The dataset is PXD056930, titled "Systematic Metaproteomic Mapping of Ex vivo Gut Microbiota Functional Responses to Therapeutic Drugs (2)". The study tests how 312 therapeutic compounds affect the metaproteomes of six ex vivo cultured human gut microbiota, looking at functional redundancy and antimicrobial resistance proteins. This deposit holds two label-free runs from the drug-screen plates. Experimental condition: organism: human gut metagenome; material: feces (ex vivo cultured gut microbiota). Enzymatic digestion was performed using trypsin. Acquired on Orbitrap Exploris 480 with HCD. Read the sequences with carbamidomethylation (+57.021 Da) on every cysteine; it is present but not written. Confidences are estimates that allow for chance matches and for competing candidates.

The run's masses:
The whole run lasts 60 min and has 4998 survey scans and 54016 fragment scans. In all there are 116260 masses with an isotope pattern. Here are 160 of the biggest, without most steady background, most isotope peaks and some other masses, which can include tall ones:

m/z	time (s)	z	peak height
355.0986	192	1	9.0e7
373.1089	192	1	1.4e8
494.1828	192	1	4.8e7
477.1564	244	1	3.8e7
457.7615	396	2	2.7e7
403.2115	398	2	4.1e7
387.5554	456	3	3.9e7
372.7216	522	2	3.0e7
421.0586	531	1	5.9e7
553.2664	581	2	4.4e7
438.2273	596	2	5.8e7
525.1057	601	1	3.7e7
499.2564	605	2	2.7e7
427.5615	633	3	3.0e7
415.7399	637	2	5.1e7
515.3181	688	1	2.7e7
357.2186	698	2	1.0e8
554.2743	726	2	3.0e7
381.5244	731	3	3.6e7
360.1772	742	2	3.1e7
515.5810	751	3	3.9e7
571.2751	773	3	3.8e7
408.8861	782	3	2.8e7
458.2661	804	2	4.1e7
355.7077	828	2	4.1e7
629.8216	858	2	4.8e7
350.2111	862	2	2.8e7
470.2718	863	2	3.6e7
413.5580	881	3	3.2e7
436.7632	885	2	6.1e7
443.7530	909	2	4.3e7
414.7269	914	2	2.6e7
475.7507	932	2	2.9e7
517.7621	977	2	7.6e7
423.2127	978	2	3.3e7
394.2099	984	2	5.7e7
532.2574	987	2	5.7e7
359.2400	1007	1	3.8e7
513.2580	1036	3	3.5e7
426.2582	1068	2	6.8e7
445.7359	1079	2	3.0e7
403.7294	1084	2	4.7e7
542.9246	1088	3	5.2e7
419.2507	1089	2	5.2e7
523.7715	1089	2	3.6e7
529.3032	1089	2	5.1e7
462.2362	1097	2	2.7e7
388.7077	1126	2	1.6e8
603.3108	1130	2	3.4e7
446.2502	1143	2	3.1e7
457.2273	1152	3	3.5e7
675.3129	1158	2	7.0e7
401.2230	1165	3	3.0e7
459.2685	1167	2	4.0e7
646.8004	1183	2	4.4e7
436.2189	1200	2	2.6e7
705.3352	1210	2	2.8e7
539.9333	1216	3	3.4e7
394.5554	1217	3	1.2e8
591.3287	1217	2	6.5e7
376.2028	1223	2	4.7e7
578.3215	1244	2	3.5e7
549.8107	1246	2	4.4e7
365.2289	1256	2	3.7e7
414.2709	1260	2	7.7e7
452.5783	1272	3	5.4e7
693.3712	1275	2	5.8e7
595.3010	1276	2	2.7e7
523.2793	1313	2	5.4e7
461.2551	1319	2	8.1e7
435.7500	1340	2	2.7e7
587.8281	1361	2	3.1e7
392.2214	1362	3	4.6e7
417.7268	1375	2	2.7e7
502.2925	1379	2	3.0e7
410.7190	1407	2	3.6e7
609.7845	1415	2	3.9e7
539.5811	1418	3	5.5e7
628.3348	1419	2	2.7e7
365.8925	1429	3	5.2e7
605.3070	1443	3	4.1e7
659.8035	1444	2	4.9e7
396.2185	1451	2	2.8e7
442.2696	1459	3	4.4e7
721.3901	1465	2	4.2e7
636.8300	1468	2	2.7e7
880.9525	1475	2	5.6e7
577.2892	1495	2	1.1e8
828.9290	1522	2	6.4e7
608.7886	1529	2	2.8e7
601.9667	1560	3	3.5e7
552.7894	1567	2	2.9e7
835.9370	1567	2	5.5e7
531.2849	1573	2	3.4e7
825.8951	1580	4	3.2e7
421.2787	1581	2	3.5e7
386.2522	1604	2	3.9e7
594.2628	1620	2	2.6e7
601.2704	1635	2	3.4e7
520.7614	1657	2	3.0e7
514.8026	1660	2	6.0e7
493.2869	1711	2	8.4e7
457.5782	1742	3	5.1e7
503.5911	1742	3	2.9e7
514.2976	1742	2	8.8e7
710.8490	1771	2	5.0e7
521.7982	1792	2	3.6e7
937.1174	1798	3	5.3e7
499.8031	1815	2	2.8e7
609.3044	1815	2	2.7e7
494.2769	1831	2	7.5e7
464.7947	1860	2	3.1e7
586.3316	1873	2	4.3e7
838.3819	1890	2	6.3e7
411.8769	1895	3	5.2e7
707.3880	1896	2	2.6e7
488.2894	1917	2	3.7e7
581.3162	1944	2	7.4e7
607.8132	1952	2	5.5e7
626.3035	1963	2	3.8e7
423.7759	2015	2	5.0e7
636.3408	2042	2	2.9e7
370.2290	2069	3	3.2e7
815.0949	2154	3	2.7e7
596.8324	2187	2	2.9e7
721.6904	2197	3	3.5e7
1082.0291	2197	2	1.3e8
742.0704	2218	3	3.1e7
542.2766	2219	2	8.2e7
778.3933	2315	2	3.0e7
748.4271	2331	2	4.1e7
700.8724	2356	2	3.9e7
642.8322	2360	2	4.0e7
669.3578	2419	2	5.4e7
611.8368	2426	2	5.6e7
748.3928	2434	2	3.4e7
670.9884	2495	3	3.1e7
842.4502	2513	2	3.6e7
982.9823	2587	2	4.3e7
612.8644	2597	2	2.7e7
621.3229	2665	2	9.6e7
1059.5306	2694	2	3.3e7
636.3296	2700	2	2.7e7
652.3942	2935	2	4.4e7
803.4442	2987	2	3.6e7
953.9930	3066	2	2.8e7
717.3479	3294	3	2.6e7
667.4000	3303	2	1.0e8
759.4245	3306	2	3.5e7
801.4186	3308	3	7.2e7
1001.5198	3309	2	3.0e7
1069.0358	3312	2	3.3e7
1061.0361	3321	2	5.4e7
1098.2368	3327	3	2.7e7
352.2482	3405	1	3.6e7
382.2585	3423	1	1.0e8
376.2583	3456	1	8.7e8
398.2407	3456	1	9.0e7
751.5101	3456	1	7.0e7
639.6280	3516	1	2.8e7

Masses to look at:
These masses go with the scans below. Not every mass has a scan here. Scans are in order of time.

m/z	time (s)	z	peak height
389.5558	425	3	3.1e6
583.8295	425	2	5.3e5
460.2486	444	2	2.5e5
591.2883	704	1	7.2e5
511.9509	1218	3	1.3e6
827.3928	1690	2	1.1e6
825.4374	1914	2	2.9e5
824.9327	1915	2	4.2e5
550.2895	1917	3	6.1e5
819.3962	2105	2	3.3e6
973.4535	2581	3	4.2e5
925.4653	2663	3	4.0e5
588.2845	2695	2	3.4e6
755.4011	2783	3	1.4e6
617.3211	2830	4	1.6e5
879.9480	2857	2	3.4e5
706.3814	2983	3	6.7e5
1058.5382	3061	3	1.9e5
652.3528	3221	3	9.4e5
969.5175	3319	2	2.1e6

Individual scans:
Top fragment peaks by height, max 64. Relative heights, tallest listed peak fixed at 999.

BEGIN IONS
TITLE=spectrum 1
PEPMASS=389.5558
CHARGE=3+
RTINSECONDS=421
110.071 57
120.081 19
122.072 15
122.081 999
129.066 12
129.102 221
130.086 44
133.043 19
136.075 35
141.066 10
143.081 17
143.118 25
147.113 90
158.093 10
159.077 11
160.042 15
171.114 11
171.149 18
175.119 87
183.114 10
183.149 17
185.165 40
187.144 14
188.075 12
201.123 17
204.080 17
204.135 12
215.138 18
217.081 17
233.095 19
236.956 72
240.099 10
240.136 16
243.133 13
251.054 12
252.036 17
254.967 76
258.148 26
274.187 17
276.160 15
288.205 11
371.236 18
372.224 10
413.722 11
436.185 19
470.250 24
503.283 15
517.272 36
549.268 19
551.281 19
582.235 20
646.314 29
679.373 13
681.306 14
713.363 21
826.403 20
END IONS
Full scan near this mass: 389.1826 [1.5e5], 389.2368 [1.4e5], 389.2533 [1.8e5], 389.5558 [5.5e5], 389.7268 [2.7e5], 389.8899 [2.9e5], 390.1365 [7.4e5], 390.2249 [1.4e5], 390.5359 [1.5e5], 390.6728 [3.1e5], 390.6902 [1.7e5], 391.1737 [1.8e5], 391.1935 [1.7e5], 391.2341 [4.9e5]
Fragment ions: 147.11 y1+ +K, 503.28 y4+ +VEQ, 826.40 y7+ +GEH, 470.25 y8++ +L, 129.10 y1-H2O+, 130.09 y1-NH3+, 258.15 y2-NH3+, 110.07 immonium H
Call: KVLGEHVEQK
Probability: 0.90
Alternative assignments: none found

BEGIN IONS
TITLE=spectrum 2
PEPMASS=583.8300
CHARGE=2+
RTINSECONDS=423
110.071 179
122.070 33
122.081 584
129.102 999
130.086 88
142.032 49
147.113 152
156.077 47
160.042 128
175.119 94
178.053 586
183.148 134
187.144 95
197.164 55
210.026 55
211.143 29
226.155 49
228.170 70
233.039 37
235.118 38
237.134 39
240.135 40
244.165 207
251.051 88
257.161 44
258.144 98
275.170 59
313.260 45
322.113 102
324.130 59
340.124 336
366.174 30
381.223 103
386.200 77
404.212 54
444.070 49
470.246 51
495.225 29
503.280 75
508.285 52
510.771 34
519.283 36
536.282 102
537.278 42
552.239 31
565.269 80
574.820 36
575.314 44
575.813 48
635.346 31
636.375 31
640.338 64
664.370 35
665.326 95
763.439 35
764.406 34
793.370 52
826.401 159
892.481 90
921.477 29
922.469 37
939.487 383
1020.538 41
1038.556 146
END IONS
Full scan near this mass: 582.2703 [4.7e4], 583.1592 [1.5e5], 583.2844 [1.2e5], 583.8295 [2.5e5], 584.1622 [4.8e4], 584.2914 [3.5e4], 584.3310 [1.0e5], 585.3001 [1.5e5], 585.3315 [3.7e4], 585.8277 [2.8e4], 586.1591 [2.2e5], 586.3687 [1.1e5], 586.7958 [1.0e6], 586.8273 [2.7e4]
Same neutral mass as scan 1, in a different charge state and at about the same time. The peaks in common include scan 1's y1+, y4+, y7+ and y8++.
Fragment ions: 147.11 y1+ +K, 275.17 y2+ +Q, 404.21 y3+ +E, 503.28 y4+ +V, 640.34 y5+ +H, 826.40 y7+ +GE, 939.49 y8+ +L, 470.25 y8++, 1038.56 y9+ +V, 228.17 b2+ +KV, 664.37 b6+, 763.44 b7+ +V, 892.48 b8+ +E, 1020.54 b9+ +Q, 510.77 b9++, 129.10 y1-H2O+, 130.09 y1-NH3+, 257.16 y2-H2O+, 258.14 y2-NH3+, 386.20 y3-H2O+, 921.48 y8-H2O+, 922.47 y8-NH3+, 211.14 b2-NH3+, 313.26 a3+, 636.38 a6+, 574.82 precursor-H2O++, 575.31 precursor-NH3++, 324.13 int GEH, 366.17 int EHV, 110.07 immonium H, 575.81 precursor-NH3++ iso1
Call: KVLGEHVEQK
Probability: 0.99
Alternative assignments: none found

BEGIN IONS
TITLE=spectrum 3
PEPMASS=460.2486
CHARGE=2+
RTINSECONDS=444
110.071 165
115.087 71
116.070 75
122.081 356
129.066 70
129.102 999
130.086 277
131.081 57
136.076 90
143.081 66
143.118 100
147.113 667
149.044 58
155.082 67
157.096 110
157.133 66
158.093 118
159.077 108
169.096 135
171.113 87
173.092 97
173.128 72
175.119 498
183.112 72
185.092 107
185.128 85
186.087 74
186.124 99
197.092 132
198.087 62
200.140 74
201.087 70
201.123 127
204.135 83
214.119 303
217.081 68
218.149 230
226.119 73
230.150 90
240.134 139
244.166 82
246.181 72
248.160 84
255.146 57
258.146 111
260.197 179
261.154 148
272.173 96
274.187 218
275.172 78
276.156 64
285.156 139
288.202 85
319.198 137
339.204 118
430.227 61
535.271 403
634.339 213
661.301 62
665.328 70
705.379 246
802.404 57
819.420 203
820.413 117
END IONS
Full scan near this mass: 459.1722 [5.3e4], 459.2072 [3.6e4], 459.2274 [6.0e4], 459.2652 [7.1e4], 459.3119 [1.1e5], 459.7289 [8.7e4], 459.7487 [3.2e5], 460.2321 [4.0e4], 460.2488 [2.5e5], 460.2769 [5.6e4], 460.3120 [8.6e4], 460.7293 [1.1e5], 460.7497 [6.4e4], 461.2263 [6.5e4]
Fragment ions: 147.11 y1+ +K, 218.15 y2+ +A, 319.20 y3+ +T, 535.27 y5+ +SE, 634.34 y6+ +V, 705.38 y7+ +A, 819.42 y8+ +N, 214.12 b2+ +VN, 285.16 b3+ +A, 129.10 y1-H2O+, 130.09 y1-NH3+, 200.14 y2-H2O+, 201.12 y2-NH3+, 430.23 y4-H2O+, 802.40 y8-NH3+, 197.09 b2-NH3+, 186.12 a2+, 240.13 int AVS-H2O, 258.15 int AVS
Call: VNAVSETAK picked at isotope +1
Probability: 0.99
Alternative assignments: none found

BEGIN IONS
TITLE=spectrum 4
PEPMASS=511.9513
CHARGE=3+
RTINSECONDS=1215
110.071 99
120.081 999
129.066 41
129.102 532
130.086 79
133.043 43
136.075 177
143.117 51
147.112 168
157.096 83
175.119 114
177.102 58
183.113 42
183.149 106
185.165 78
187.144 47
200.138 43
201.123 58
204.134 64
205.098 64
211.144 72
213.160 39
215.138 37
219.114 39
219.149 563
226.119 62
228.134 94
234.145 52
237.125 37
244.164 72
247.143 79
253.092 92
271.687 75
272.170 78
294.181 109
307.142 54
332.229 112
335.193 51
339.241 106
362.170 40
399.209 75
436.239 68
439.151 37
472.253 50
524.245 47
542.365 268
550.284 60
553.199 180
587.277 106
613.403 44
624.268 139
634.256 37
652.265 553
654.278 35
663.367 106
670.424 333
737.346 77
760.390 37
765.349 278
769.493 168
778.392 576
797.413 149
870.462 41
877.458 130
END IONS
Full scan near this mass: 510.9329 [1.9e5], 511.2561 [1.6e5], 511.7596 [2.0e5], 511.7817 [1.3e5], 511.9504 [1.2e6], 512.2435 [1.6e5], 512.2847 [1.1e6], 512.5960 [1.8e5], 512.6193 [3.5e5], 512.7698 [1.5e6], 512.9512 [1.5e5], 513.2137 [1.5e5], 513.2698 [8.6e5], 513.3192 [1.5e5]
Fragment ions: 147.11 y1+ +K, 204.13 y2+ +G, 332.23 y3+ +K, 542.37 y5+ +PL, 271.69 y5++, 613.40 y6+ +A, 670.42 y7+ +G, 769.49 y8+ +V, 253.09 b2+ +DH, 553.20 b6+, 652.27 b7+ +V, 765.35 b8+ +I, 129.10 y1-H2O+, 130.09 y1-NH3+, 634.26 b7-H2O+, 624.27 a7+, 226.12 int GAP, 228.13 int VGA, 339.24 int PLK, 110.07 immonium H
Call: DHGEGGVIVGAPLKGK
Probability: 0.99
Alternative assignments: none found
Probable co-eluting peptide: FVDLNTTSK/2 at m/z 512.77, with 234.15 y2+, 247.14 b2+, 335.19 y3+, 362.17 b3+, 436.24 y4+, 550.28 y5+, 663.37 y6+, 778.39 y7+, 877.46 y8+

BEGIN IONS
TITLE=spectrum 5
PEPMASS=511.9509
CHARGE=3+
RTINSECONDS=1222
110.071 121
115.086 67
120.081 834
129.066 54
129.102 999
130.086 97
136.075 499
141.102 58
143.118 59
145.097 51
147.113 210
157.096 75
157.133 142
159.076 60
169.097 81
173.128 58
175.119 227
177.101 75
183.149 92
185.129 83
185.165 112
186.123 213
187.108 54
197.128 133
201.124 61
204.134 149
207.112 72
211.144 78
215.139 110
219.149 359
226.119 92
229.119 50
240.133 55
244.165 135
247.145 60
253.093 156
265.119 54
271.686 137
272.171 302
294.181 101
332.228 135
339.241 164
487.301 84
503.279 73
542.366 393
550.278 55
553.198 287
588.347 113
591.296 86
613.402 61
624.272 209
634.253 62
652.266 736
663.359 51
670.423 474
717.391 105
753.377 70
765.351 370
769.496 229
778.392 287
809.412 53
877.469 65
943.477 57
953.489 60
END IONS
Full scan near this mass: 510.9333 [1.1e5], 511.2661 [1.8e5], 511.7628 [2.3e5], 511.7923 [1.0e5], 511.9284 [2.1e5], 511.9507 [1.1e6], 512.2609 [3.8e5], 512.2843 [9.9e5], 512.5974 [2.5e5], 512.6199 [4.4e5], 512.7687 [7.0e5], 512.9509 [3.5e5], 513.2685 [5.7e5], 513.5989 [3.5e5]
The same precursor as scan 4 and at about the same time. Shared peaks include that scan's y1+, y2+, y3+, y5+, y5++, y6+, y7+ and y8+.
Fragment ions: 147.11 y1+ +K, 204.13 y2+ +G, 332.23 y3+ +K, 542.37 y5+ +PL, 271.69 y5++, 613.40 y6+ +A, 670.42 y7+ +G, 769.50 y8+ +V, 253.09 b2+ +DH, 553.20 b6+, 652.27 b7+ +V, 765.35 b8+ +I, 129.10 y1-H2O+, 130.09 y1-NH3+, 186.12 y2-H2O+, 187.11 y2-NH3+, 634.25 b7-H2O+, 624.27 a7+, 226.12 int GAP, 339.24 int PLK, 110.07 immonium H
Call: DHGEGGVIVGAPLKGK
Probability: 0.99
Alternative assignments: none found

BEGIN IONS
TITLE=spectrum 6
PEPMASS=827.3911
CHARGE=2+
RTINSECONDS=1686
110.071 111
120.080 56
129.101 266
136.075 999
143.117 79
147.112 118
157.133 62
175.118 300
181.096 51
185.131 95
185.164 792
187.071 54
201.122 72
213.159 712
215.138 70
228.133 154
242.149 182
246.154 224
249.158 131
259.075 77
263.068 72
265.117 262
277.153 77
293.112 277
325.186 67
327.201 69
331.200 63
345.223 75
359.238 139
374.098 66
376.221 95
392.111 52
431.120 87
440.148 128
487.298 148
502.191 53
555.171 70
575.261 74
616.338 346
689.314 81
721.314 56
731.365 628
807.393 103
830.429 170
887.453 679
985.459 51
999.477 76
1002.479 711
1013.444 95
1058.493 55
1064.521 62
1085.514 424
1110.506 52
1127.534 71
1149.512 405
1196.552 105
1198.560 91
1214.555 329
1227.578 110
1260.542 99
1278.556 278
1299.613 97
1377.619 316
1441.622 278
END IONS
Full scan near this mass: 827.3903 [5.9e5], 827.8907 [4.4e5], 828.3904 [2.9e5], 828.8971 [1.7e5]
Fragment ions: 175.12 y1+ +R, 246.15 y2+ +A, 359.24 y3+ +L, 487.30 y4+ +Q, 616.34 y5+ +E, 731.37 y6+ +D, 830.43 y7+ +V, 887.45 y8+ +G, 1002.48 y9+ +D, 1149.51 y10+ +M(ox), 575.26 y10++, 1278.56 y11+ +E, 1441.62 y12+ +Y, 721.31 y12++, 213.16 b2+ +VL, 376.22 b3+ +Y, 985.46 y9-NH3+, 1085.51 y10-CH4SO+, 1214.56 y11-CH4SO+, 1260.54 y11-H2O+, 1377.62 y12-CH4SO+, 689.31 y12-CH4SO++, 185.16 a2+, 242.15 int QL, 249.16 int LY-CO, 263.07 int M(ox)D, 265.12 int YE-CO, 277.15 int LY, 293.11 int YE, 374.10 int EM(ox)D-H2O, 392.11 int EM(ox)D, 440.15 int YEM(ox), 555.17 int YEM(ox)D, 136.08 immonium Y
Call: VLYEM(ox)DGVDEQLAR
Probability: 0.99
Alternative assignments: none found

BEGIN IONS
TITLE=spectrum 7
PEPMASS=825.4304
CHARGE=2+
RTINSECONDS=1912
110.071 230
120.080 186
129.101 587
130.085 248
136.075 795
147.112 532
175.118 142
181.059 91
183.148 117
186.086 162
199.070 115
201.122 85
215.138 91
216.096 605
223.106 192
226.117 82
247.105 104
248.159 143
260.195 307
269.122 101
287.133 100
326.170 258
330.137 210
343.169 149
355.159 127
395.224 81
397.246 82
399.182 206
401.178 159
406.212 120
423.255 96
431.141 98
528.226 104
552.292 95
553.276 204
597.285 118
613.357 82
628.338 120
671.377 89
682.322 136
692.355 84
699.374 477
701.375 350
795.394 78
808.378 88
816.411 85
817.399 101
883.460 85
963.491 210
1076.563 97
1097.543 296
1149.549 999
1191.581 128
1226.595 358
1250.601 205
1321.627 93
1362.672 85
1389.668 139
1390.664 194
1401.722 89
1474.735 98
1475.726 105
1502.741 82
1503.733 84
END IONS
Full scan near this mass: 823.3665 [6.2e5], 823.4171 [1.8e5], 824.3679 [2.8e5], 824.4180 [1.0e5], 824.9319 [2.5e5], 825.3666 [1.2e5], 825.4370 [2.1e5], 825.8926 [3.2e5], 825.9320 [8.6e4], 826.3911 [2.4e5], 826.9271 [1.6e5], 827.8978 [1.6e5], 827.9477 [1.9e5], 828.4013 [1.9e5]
Fragment ions: 147.11 y1+ +K, 260.20 y2+ +L, 423.26 y3+ +Y, 552.29 y4+ +E, 343.17 b3+ +RAD, 628.34 b6+ +ITA, 699.37 b7+ +A, 883.46 b9+ +PS, 1097.54 b11+ +VD, 1226.60 b12+ +E, 1389.67 b13+ +Y, 1502.74 b14+ +L, 129.10 y1-H2O+, 130.09 y1-NH3+, 1474.74 y14-H2O+, 1475.73 y14-NH3+, 671.38 a7+, 816.41 precursor-NH3++, 399.18 int PSVD, 528.23 int PSVDE, 136.08 immonium Y, 1390.66 b13+ iso1, 1503.73 b14+ iso1
Call: RADITAAPSVDEYLK picked at isotope +1
Probability: 0.99
Alternative assignments: none found

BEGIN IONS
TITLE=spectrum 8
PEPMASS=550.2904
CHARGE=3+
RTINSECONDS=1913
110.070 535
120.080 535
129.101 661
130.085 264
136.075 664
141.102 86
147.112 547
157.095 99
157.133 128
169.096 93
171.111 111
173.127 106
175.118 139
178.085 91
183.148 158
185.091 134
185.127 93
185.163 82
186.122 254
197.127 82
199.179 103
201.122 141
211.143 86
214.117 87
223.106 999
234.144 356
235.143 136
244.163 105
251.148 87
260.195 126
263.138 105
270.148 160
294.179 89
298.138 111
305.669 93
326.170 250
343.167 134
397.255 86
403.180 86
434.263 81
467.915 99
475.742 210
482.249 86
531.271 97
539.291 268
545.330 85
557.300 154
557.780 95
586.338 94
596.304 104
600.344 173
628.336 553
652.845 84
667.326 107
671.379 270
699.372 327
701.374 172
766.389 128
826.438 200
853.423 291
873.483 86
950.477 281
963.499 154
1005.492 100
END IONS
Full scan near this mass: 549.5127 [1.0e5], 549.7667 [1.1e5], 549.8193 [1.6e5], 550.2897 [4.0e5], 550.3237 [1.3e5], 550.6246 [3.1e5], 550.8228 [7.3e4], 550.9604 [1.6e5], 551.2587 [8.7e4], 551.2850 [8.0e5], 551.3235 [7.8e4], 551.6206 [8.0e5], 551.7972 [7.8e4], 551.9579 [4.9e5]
Fragment ions: 147.11 y1+ +K, 260.20 y2+ +L, 667.33 y5+ +DEY, 766.39 y6+ +V, 853.42 y7+ +S, 950.48 y8+ +P, 475.74 y8++, 343.17 b3+ +RAD, 557.30 b5+ +IT, 628.34 b6+ +A, 699.37 b7+ +A, 129.10 y1-H2O+, 130.09 y1-NH3+, 539.29 b5-H2O+, 270.15 b5-H2O++, 305.67 b6-H2O++, 600.34 a6+, 671.38 a7+, 136.08 immonium Y
Call: RADITAAPSVDEYLK
Probability: 0.99
Alternative assignments: none found

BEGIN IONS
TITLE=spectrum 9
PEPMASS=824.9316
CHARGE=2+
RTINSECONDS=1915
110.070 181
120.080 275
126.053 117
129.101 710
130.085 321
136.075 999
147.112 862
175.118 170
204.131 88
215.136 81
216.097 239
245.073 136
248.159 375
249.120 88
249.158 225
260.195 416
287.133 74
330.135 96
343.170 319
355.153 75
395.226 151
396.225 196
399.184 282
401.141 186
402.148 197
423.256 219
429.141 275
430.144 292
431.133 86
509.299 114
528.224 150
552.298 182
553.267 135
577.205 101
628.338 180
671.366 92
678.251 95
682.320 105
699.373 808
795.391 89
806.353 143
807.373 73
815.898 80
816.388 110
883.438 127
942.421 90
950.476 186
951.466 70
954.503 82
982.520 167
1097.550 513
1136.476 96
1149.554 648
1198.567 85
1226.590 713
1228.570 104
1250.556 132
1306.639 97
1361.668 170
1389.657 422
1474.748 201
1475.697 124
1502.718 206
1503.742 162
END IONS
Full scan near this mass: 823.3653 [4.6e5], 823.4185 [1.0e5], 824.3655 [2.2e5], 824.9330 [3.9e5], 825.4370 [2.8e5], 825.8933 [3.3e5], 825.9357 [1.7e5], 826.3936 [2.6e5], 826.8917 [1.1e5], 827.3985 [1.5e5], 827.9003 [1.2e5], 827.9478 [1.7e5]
The same neutral mass as scan 8, at another charge and at about the same time. The peaks in common include scan 8's b3+, b6+, b7+, y1+, y2+ and y8+.
Fragment ions: 147.11 y1+ +K, 260.20 y2+ +L, 423.26 y3+ +Y, 552.30 y4+ +E, 950.48 y8+, 343.17 b3+ +RAD, 628.34 b6+ +ITA, 699.37 b7+ +A, 982.52 b10+ +PSV, 1097.55 b11+ +D, 1226.59 b12+ +E, 1389.66 b13+ +Y, 129.10 y1-H2O+, 130.09 y1-NH3+, 1361.67 a13+, 215.14 int IT, 245.07 int DE, 399.18 int PSVD, 528.22 int PSVDE, 136.08 immonium Y
Call: RADITAAPSVDEYLK
Probability: 0.99
Alternative assignments: none found

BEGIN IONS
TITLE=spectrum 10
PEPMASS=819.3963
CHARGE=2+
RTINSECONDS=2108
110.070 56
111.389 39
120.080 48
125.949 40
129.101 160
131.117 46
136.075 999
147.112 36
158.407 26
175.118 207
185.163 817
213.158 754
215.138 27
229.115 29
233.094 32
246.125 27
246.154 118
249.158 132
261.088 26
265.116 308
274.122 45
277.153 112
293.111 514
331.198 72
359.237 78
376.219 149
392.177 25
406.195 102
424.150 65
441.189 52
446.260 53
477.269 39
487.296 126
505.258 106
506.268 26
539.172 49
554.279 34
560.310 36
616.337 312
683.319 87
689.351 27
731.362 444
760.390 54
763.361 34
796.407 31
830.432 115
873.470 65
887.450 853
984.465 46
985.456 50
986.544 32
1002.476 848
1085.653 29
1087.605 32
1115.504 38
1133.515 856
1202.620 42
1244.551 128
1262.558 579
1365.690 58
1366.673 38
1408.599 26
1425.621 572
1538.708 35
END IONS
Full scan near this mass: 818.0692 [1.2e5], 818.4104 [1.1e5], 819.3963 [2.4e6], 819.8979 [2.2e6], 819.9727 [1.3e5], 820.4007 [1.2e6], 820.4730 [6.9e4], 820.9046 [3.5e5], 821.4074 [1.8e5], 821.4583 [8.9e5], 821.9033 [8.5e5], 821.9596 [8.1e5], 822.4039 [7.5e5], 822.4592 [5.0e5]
Relative to scan 6, the neutral mass is about 15.99 Da lighter. Recurring here: that scan's y2+, y3+, y4+, y5+, y6+, y7+, y8+ and y9+. Moved by the same mass: scan 6's y10+ to 1133.52, y11+ to 1262.56, y12+ to 1425.62.
Fragment ions: 175.12 y1+ +R, 246.15 y2+ +A, 359.24 y3+ +L, 487.30 y4+ +Q, 616.34 y5+ +E, 731.36 y6+ +D, 830.43 y7+ +V, 887.45 y8+ +G, 1002.48 y9+ +D, 1133.52 y10+ +M, 1262.56 y11+ +E, 1425.62 y12+ +Y, 1538.71 y13+ +L, 213.16 b2+ +VL, 376.22 b3+ +Y, 505.26 b4+ +E, 984.47 y9-H2O+, 985.46 y9-NH3+, 1115.50 y10-H2O+, 1244.55 y11-H2O+, 1408.60 y12-NH3+, 185.16 a2+, 477.27 a4+, 233.09 int EM-CO, 249.16 int LY-CO, 261.09 int EM, 265.12 int YE-CO, 277.15 int LY, 293.11 int YE, 406.20 int LYE, 424.15 int YEM, 136.08 immonium Y
Call: VLYEMDGVDEQLAR
Probability: 0.99
Alternative assignments: none found

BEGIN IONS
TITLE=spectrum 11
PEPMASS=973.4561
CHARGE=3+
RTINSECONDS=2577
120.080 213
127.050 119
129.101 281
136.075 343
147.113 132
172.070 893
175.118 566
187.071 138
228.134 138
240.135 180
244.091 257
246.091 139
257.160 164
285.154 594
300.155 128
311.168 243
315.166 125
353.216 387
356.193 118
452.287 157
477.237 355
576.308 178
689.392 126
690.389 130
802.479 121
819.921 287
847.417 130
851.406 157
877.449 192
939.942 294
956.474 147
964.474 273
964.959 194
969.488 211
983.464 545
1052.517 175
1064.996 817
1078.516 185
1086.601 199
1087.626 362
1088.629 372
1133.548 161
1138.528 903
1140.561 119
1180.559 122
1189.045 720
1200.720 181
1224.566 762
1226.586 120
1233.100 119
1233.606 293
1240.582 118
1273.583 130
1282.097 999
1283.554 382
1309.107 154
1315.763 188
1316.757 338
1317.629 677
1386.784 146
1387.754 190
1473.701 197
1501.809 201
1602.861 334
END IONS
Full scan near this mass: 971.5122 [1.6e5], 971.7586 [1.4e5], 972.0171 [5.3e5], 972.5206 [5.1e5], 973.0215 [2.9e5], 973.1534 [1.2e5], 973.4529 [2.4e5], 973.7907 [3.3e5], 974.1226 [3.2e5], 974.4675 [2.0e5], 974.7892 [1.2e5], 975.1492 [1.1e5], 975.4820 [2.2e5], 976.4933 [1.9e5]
Fragment ions: 175.12 y1+ +R, 939.94 y18++, 983.46 y19++ +S, 1065.00 y20++ +Y, 1138.53 y21++ +F, 1189.05 y22++ +T, 1224.57 y23++ +A, 1282.10 y24++ +D, 172.07 b2+ +GN, 285.15 b3+ +L, 356.19 b4+ +A, 1180.56 y22-NH3++, 1273.58 y24-NH3++, 1309.11 y25-NH3++, 257.16 a3+, 228.13 int NL, 246.09 int NM, 300.16 int LAD, 315.17 int GSLG, 120.08 immonium F, 136.08 immonium Y
Call: GNLADATFYSGECAINMGSSGSLGNIRR
Probability: 0.90
Alternative assignments: none found
Probable co-eluting peptide: DAGVTNADLGQVLLVGGSTR/2 at m/z 972.02, with 187.07 b2+, 244.09 b3+, 477.24 y5+, 576.31 y6+, 689.39 y7+, 802.48 y8+

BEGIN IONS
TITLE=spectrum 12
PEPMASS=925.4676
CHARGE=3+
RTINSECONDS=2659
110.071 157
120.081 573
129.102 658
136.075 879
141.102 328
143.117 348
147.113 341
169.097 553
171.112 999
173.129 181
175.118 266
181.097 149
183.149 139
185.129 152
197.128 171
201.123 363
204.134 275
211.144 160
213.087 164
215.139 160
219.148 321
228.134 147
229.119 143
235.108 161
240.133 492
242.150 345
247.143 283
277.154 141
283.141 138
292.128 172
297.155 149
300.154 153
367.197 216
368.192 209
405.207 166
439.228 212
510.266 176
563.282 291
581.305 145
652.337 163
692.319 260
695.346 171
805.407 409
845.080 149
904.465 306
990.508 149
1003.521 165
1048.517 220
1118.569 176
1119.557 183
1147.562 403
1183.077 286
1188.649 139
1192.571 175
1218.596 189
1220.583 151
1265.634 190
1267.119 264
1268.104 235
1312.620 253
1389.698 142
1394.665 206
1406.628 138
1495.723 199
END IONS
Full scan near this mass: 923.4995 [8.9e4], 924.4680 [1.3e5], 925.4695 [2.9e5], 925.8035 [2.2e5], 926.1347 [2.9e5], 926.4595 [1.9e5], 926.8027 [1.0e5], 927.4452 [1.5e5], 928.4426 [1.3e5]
Fragment ions: 147.11 y1+ +K, 405.21 y4+ +GSN, 563.28 y6+ +SA, 692.32 y7+ +E, 805.41 y8+ +L, 904.47 y9+ +V, 1118.57 y11+ +DV, 1265.63 y12+ +F, 1394.67 y13+ +E, 1495.72 y14+ +T, 1147.56 y23++, 1183.08 y24++ +A, 1218.60 y25++ +A, 1267.12 y26++ +P, 845.08 y26+++, 171.11 b2+ +VA, 242.15 b3+ +A, 129.10 y1-H2O+, 143.12 a2+, 240.13 int AAP, 297.16 int PAAG, 368.19 int PAAGA, 439.23 int PAAGAA, 120.08 immonium F
Call: VAAPAAGAAAAAEEKTEFDVVLESAGSNK
Probability: 0.99
Alternative assignments: none found

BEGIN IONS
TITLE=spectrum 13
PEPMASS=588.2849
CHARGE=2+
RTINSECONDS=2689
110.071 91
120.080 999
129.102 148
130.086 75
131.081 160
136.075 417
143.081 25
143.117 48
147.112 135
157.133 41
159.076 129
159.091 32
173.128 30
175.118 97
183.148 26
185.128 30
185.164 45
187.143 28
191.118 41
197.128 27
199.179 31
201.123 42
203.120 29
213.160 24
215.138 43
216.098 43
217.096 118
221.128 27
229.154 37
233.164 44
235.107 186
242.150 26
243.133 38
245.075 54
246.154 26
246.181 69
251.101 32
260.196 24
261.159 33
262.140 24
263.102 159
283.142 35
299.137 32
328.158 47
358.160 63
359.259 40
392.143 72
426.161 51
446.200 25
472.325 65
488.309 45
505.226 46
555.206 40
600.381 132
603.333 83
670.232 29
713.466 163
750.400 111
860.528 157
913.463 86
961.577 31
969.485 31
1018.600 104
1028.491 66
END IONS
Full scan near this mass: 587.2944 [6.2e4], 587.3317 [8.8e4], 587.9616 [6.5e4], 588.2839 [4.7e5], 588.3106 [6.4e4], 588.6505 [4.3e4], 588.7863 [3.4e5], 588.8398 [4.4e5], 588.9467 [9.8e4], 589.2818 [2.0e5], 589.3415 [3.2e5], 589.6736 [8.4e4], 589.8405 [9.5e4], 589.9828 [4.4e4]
Fragment ions: 147.11 y1+ +K, 246.18 y2+ +V, 359.26 y3+ +L, 488.31 y4+ +E, 603.33 y5+ +D, 750.40 y6+ +F, 913.46 y7+ +Y, 1028.49 y8+ +D, 263.10 b2+ +FD, 426.16 b3+ +Y, 129.10 y1-H2O+, 130.09 y1-NH3+, 229.15 y2-NH3+, 235.11 a2+, 185.16 int LV-CO, 213.16 int LV, 215.14 int EL-CO, 243.13 int EL, 245.08 int DE, 358.16 int DEL, 392.14 int FDE, 505.23 int FDEL, 555.21 int YFDE, 120.08 immonium F, 136.08 immonium Y
Call: FDYFDELVK
Probability: 0.99
Alternative assignments: none found

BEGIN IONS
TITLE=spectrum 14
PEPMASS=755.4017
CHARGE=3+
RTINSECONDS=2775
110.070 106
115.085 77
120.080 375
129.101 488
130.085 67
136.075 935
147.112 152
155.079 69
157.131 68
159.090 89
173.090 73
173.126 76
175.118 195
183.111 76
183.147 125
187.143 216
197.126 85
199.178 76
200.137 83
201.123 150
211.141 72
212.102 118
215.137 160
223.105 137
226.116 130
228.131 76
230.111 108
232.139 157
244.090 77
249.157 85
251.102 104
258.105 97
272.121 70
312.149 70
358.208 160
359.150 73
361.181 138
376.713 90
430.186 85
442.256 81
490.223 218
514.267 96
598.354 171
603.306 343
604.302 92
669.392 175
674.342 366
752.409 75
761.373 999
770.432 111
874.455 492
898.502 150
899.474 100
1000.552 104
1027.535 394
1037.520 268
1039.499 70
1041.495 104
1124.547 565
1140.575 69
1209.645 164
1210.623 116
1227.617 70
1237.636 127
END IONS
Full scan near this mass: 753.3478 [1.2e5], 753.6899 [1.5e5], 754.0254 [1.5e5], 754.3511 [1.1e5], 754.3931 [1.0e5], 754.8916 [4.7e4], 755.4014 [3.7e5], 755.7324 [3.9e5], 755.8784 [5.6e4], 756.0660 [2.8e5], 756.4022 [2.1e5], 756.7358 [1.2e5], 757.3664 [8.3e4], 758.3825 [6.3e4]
Fragment ions: 175.12 y1+ +R, 232.14 y2+ +G, 361.18 y3+ +E, 490.22 y4+ +E, 603.31 y5+ +I, 674.34 y6+ +A, 761.37 y7+ +S, 874.46 y8+ +L, 1037.52 y9+ +Y, 1124.55 y10+ +S, 1237.64 y11+ +I, 598.35 b6+, 669.39 b7+ +A, 770.43 b8+ +T, 898.50 b9+ +Q, 1027.54 b10+ +E, 514.27 b10++, 752.41 b14++, 211.14 b2-NH3+, 376.71 b8-H2O++, 1209.65 b12-H2O+, 1210.62 b12-NH3+, 155.08 int AT-H2O, 173.09 int AT, 173.13 int IS-CO, 183.11 int IS-H2O, 201.12 int IS, 212.10 int TQ-H2O, 223.11 int SY-CO, 228.13 int GVA, 230.11 int TQ, 251.10 int SY, 258.11 int QE, 272.12 int VDG, 136.08 immonium Y
Call: KVVDGVATQEISYLSAIEEGR
Probability: 0.90
Alternative assignments: none found

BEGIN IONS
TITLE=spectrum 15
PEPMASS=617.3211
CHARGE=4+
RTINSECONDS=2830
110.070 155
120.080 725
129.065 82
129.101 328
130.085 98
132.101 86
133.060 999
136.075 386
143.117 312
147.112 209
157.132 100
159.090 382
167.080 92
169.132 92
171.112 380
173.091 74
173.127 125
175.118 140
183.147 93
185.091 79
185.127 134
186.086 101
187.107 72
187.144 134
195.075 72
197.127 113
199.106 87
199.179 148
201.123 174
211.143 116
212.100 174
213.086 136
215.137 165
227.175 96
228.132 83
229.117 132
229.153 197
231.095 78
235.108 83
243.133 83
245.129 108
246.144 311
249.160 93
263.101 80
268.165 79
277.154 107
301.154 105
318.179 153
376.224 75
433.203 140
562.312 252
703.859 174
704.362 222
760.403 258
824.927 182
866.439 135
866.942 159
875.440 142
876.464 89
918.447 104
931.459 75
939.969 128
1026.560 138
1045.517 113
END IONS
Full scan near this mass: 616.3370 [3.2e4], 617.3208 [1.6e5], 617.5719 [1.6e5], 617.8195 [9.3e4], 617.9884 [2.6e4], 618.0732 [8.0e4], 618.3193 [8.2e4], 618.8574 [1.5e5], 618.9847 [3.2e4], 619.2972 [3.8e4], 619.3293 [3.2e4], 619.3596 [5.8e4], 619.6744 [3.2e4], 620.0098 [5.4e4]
Fragment ions: 133.06 y1+ +N, 246.14 y2+ +L, 171.11 b2+ +VA, 318.18 b3+ +F, 433.20 b4+ +D, 703.86 b12++, 760.40 b13++ +I, 824.93 b14++ +E, 875.44 b15++ +T, 939.97 b16++ +E, 228.13 y2-H2O+, 229.12 y2-NH3+, 876.46 b8-H2O+, 866.44 b15-H2O++, 866.94 b15-NH3++, 931.46 b16-NH3++, 1045.52 b18-H2O++, 143.12 a2+, 185.09 int DP-CO, 187.14 int TI-CO, 197.13 int TI-H2O, 199.18 int IL-CO, 213.09 int DP, 215.14 int TI, 227.18 int IL, 231.10 int ET, 235.11 int FD-CO, 243.13 int IE, 263.10 int FD, 110.07 immonium H, 120.08 immonium F, 704.36 b12++ iso1
Call: VAFDPHKVHLFDIETEQTILN
Probability: 0.98
Alternative assignments: none found

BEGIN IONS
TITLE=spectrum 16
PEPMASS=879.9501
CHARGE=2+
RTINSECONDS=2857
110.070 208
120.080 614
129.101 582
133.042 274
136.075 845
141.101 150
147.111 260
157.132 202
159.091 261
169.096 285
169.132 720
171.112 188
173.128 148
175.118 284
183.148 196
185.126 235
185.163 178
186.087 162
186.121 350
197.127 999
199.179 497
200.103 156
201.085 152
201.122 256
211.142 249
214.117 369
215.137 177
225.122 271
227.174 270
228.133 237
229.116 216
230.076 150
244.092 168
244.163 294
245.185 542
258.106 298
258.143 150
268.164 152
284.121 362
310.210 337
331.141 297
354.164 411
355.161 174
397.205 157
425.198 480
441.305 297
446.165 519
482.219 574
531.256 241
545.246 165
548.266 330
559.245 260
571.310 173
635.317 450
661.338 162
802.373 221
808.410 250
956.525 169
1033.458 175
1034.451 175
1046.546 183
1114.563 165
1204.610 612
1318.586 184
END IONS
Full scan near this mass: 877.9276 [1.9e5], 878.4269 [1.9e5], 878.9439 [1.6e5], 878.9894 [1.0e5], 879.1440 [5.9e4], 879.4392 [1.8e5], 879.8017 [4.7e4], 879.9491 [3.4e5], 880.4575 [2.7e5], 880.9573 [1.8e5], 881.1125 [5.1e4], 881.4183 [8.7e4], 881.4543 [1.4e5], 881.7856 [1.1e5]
Fragment ions: 245.19 y2+ +IL, 441.31 y4+ +PV, 214.12 b2+ +NV, 1033.46 b10+, 1318.59 b13+ +VDA, 227.17 y2-H2O+, 186.12 a2+, 133.04 immonium C(cam)
Call: NVTTGDTLCAVDAPVIL
Probability: 0.75
Alternative assignments: none found

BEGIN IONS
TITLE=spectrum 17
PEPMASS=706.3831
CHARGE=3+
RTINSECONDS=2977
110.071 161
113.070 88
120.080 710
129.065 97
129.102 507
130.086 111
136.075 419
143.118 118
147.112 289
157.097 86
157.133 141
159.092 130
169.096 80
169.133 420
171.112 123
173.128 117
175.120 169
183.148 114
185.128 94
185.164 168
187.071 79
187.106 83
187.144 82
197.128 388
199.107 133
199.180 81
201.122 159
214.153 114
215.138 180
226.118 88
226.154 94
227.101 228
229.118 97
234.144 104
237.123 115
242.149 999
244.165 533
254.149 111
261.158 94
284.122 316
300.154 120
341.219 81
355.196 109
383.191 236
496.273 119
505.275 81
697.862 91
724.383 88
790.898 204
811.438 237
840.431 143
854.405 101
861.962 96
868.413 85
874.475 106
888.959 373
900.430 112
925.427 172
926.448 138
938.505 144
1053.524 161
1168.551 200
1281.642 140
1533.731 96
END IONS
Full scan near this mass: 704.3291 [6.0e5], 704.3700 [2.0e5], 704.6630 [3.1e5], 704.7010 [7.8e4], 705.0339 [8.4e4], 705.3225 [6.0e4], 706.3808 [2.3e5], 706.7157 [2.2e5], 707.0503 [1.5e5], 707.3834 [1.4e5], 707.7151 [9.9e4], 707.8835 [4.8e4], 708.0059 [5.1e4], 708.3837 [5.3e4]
Fragment ions: 147.11 y1+ +K, 244.17 y2+ +P, 505.28 y4+ +FN, 854.41 y7+ +GYE, 925.43 y8+ +A, 1053.52 y9+ +K, 1168.55 y10+ +D, 1281.64 y11+ +L, 697.86 y12++ +L, 790.90 y14++ +GE, 840.43 y15++ +V, 888.96 y16++ +P, 938.51 y17++ +V, 129.07 b2+ +GA, 242.15 b3+ +I, 341.22 b4+ +V, 129.10 y1-H2O+, 130.09 y1-NH3+, 226.15 y2-H2O+, 214.15 a3+, 157.10 int VG, 157.13 int AI-CO, 169.13 int VP-CO, 185.13 int AI, 187.07 int GE, 197.13 int VP, 201.12 int LD-CO, 229.12 int LD, 254.15 int PVG, 300.15 int GEL, 383.19 int PVGE, 496.27 int PVGEL, 120.08 immonium F, 136.08 immonium Y
Call: GAIVPVGELLDKAGYEFNPK
Probability: 0.99
Alternative assignments: none found

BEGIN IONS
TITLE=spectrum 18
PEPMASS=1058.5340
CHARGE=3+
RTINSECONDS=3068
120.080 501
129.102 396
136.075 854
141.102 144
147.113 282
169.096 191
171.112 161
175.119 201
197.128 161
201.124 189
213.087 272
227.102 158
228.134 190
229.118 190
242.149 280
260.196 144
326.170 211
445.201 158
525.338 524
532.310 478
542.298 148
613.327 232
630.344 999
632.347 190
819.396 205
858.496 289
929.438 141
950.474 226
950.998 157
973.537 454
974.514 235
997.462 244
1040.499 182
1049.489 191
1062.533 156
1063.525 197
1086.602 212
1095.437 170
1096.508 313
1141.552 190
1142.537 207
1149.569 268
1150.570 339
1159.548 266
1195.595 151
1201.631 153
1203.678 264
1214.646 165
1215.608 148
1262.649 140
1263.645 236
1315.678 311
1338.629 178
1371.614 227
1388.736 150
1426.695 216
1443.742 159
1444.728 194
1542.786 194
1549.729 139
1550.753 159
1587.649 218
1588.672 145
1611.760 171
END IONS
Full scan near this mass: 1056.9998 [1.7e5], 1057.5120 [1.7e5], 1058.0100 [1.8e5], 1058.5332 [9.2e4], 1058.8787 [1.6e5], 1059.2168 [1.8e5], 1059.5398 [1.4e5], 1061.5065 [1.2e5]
Fragment ions: 147.11 y1+ +K, 260.20 y2+ +L, 532.31 y6+, 858.50 y10+, 973.54 y11+ +D, 1086.60 y12+ +I, 1201.63 y13+ +D, 1315.68 y14+ +N, 1443.74 y15+ +Q, 1542.79 y16+ +V, 242.15 b2+ +IQ, 819.40 b8+, 129.10 y1-H2O+, 201.12 y4-NH3++, 1426.70 y15-NH3+, 951.00 y19-NH3++, 445.20 b4-NH3+, 1141.55 b12-H2O+, 1142.54 b12-NH3+, 228.13 int GGL, 326.17 int PDL, 120.08 immonium F, 136.08 immonium Y
Call: IQYGGSVNPATAPDLFVQNDIDGGLVGGASLK
Probability: 0.90
Alternative assignments: none found

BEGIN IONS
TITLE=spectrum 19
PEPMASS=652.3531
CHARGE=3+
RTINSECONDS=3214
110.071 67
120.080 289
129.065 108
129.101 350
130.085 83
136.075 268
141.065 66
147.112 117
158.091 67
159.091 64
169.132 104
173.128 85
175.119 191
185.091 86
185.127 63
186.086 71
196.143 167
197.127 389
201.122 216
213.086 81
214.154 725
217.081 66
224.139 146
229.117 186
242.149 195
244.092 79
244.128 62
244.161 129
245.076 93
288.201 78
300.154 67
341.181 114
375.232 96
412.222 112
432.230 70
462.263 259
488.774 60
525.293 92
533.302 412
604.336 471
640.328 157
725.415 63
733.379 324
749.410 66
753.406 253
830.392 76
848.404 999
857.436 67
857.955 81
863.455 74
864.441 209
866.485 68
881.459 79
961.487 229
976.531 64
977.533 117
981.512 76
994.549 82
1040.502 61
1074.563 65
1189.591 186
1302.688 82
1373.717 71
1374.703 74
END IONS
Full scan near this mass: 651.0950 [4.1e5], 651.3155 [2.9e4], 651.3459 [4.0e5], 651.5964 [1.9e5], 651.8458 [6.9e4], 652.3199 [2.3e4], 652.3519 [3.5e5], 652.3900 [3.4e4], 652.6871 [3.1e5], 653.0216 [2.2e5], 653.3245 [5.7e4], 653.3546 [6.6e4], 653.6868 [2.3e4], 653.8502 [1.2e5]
Fragment ions: 175.12 y1+ +R, 288.20 y2+ +I, 375.23 y3+ +S, 462.26 y4+ +S, 533.30 y5+ +A, 604.34 y6+ +A, 733.38 y7+ +E, 848.40 y8+ +D, 961.49 y9+ +I, 1074.56 y10+ +L, 1189.59 y11+ +D, 1302.69 y12+ +I, 1373.72 y13+ +A, 242.15 b2+ +QL, 881.46 b8+, 994.55 b9+ +L, 158.09 y1-NH3+, 830.39 y8-H2O+, 224.14 b2-H2O+, 749.41 b7-NH3+, 863.46 b8-H2O+, 864.44 b8-NH3+, 432.23 b8-H2O++, 976.53 b9-H2O+, 488.77 b9-H2O++, 214.15 a2+, 173.13 int SI-CO, 185.09 int PD-CO, 185.13 int AI, 201.12 int SI, 213.09 int PD, 217.08 int DE-CO, 229.12 int ID, 244.13 int DK, 245.08 int DE, 300.15 int AID, 341.18 int PDK, 640.33 int PDKAID
Call: QLPDKAIDLIDEAASSIR
Probability: 0.99
Alternative assignments: none found

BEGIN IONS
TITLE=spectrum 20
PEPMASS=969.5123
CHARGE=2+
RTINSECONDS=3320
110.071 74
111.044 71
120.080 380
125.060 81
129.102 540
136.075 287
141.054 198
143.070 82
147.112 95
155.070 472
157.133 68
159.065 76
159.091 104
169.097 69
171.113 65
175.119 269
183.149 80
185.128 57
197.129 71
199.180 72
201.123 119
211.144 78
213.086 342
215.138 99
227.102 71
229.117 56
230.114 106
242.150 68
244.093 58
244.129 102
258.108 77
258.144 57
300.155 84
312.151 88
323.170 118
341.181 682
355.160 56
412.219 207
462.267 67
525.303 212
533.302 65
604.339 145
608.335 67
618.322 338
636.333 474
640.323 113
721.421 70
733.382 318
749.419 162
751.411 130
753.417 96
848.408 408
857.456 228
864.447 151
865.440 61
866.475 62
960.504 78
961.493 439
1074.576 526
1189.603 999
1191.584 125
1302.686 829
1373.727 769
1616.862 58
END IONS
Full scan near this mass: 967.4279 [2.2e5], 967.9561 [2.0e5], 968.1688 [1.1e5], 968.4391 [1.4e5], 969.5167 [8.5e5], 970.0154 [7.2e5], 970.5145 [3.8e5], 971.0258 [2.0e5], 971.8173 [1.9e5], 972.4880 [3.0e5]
Relative to scan 19, the neutral mass is about 17.03 Da lighter. Recurring here: that scan's y6+, y7+, y8+, y9+, y10+, y11+, y12+ and y13+. Shifted by that mass: scan 19's b8+ to 864.45.
Fragment ions: 175.12 y1+ +R, 462.27 y4+ +SSI, 533.30 y5+ +A, 604.34 y6+ +A, 733.38 y7+ +E, 848.41 y8+ +D, 961.49 y9+ +I, 1074.58 y10+ +L, 1189.60 y11+ +D, 1302.69 y12+ +I, 1373.73 y13+ +A, 751.41 y14++ +K, 857.46 y16++ +PD, 636.33 b6+, 749.42 b7+ +I, 864.45 b8+ +D, 618.32 b6-H2O+, 197.13 a2+, 608.34 a6+, 721.42 a7+, 960.50 precursor-H2O++, 157.13 int AI-CO, 183.15 int LP-CO, 185.13 int AI, 201.12 int SI, 211.14 int LP, 213.09 int PD, 229.12 int ID, 230.11 int AAS, 244.13 int DK, 300.16 int AID, 341.18 int PDK, 412.22 int PDKA, 525.30 int PDKAI
Call: (pyro)-QLPDKAIDLIDEAASSIR
Probability: 0.99
Alternative assignments: none found

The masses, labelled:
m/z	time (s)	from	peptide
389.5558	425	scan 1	KVLGEHVEQK
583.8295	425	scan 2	KVLGEHVEQK
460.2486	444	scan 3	VNAVSETAK picked at isotope +1
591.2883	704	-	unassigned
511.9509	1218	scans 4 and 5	DHGEGGVIVGAPLKGK
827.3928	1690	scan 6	VLYEM(ox)DGVDEQLAR
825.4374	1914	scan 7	RADITAAPSVDEYLK picked at isotope +1
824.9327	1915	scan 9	RADITAAPSVDEYLK
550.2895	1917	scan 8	RADITAAPSVDEYLK
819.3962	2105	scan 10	VLYEMDGVDEQLAR
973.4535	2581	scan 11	GNLADATFYSGECAINMGSSGSLGNIRR
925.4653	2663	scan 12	VAAPAAGAAAAAEEKTEFDVVLESAGSNK
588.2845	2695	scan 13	FDYFDELVK
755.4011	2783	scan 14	KVVDGVATQEISYLSAIEEGR
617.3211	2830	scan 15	VAFDPHKVHLFDIETEQTILN
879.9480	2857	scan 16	NVTTGDTLCAVDAPVIL (uncertain)
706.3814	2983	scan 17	GAIVPVGELLDKAGYEFNPK
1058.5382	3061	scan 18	IQYGGSVNPATAPDLFVQNDIDGGLVGGASLK
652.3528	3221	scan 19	QLPDKAIDLIDEAASSIR
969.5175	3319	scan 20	(pyro)-QLPDKAIDLIDEAASSIR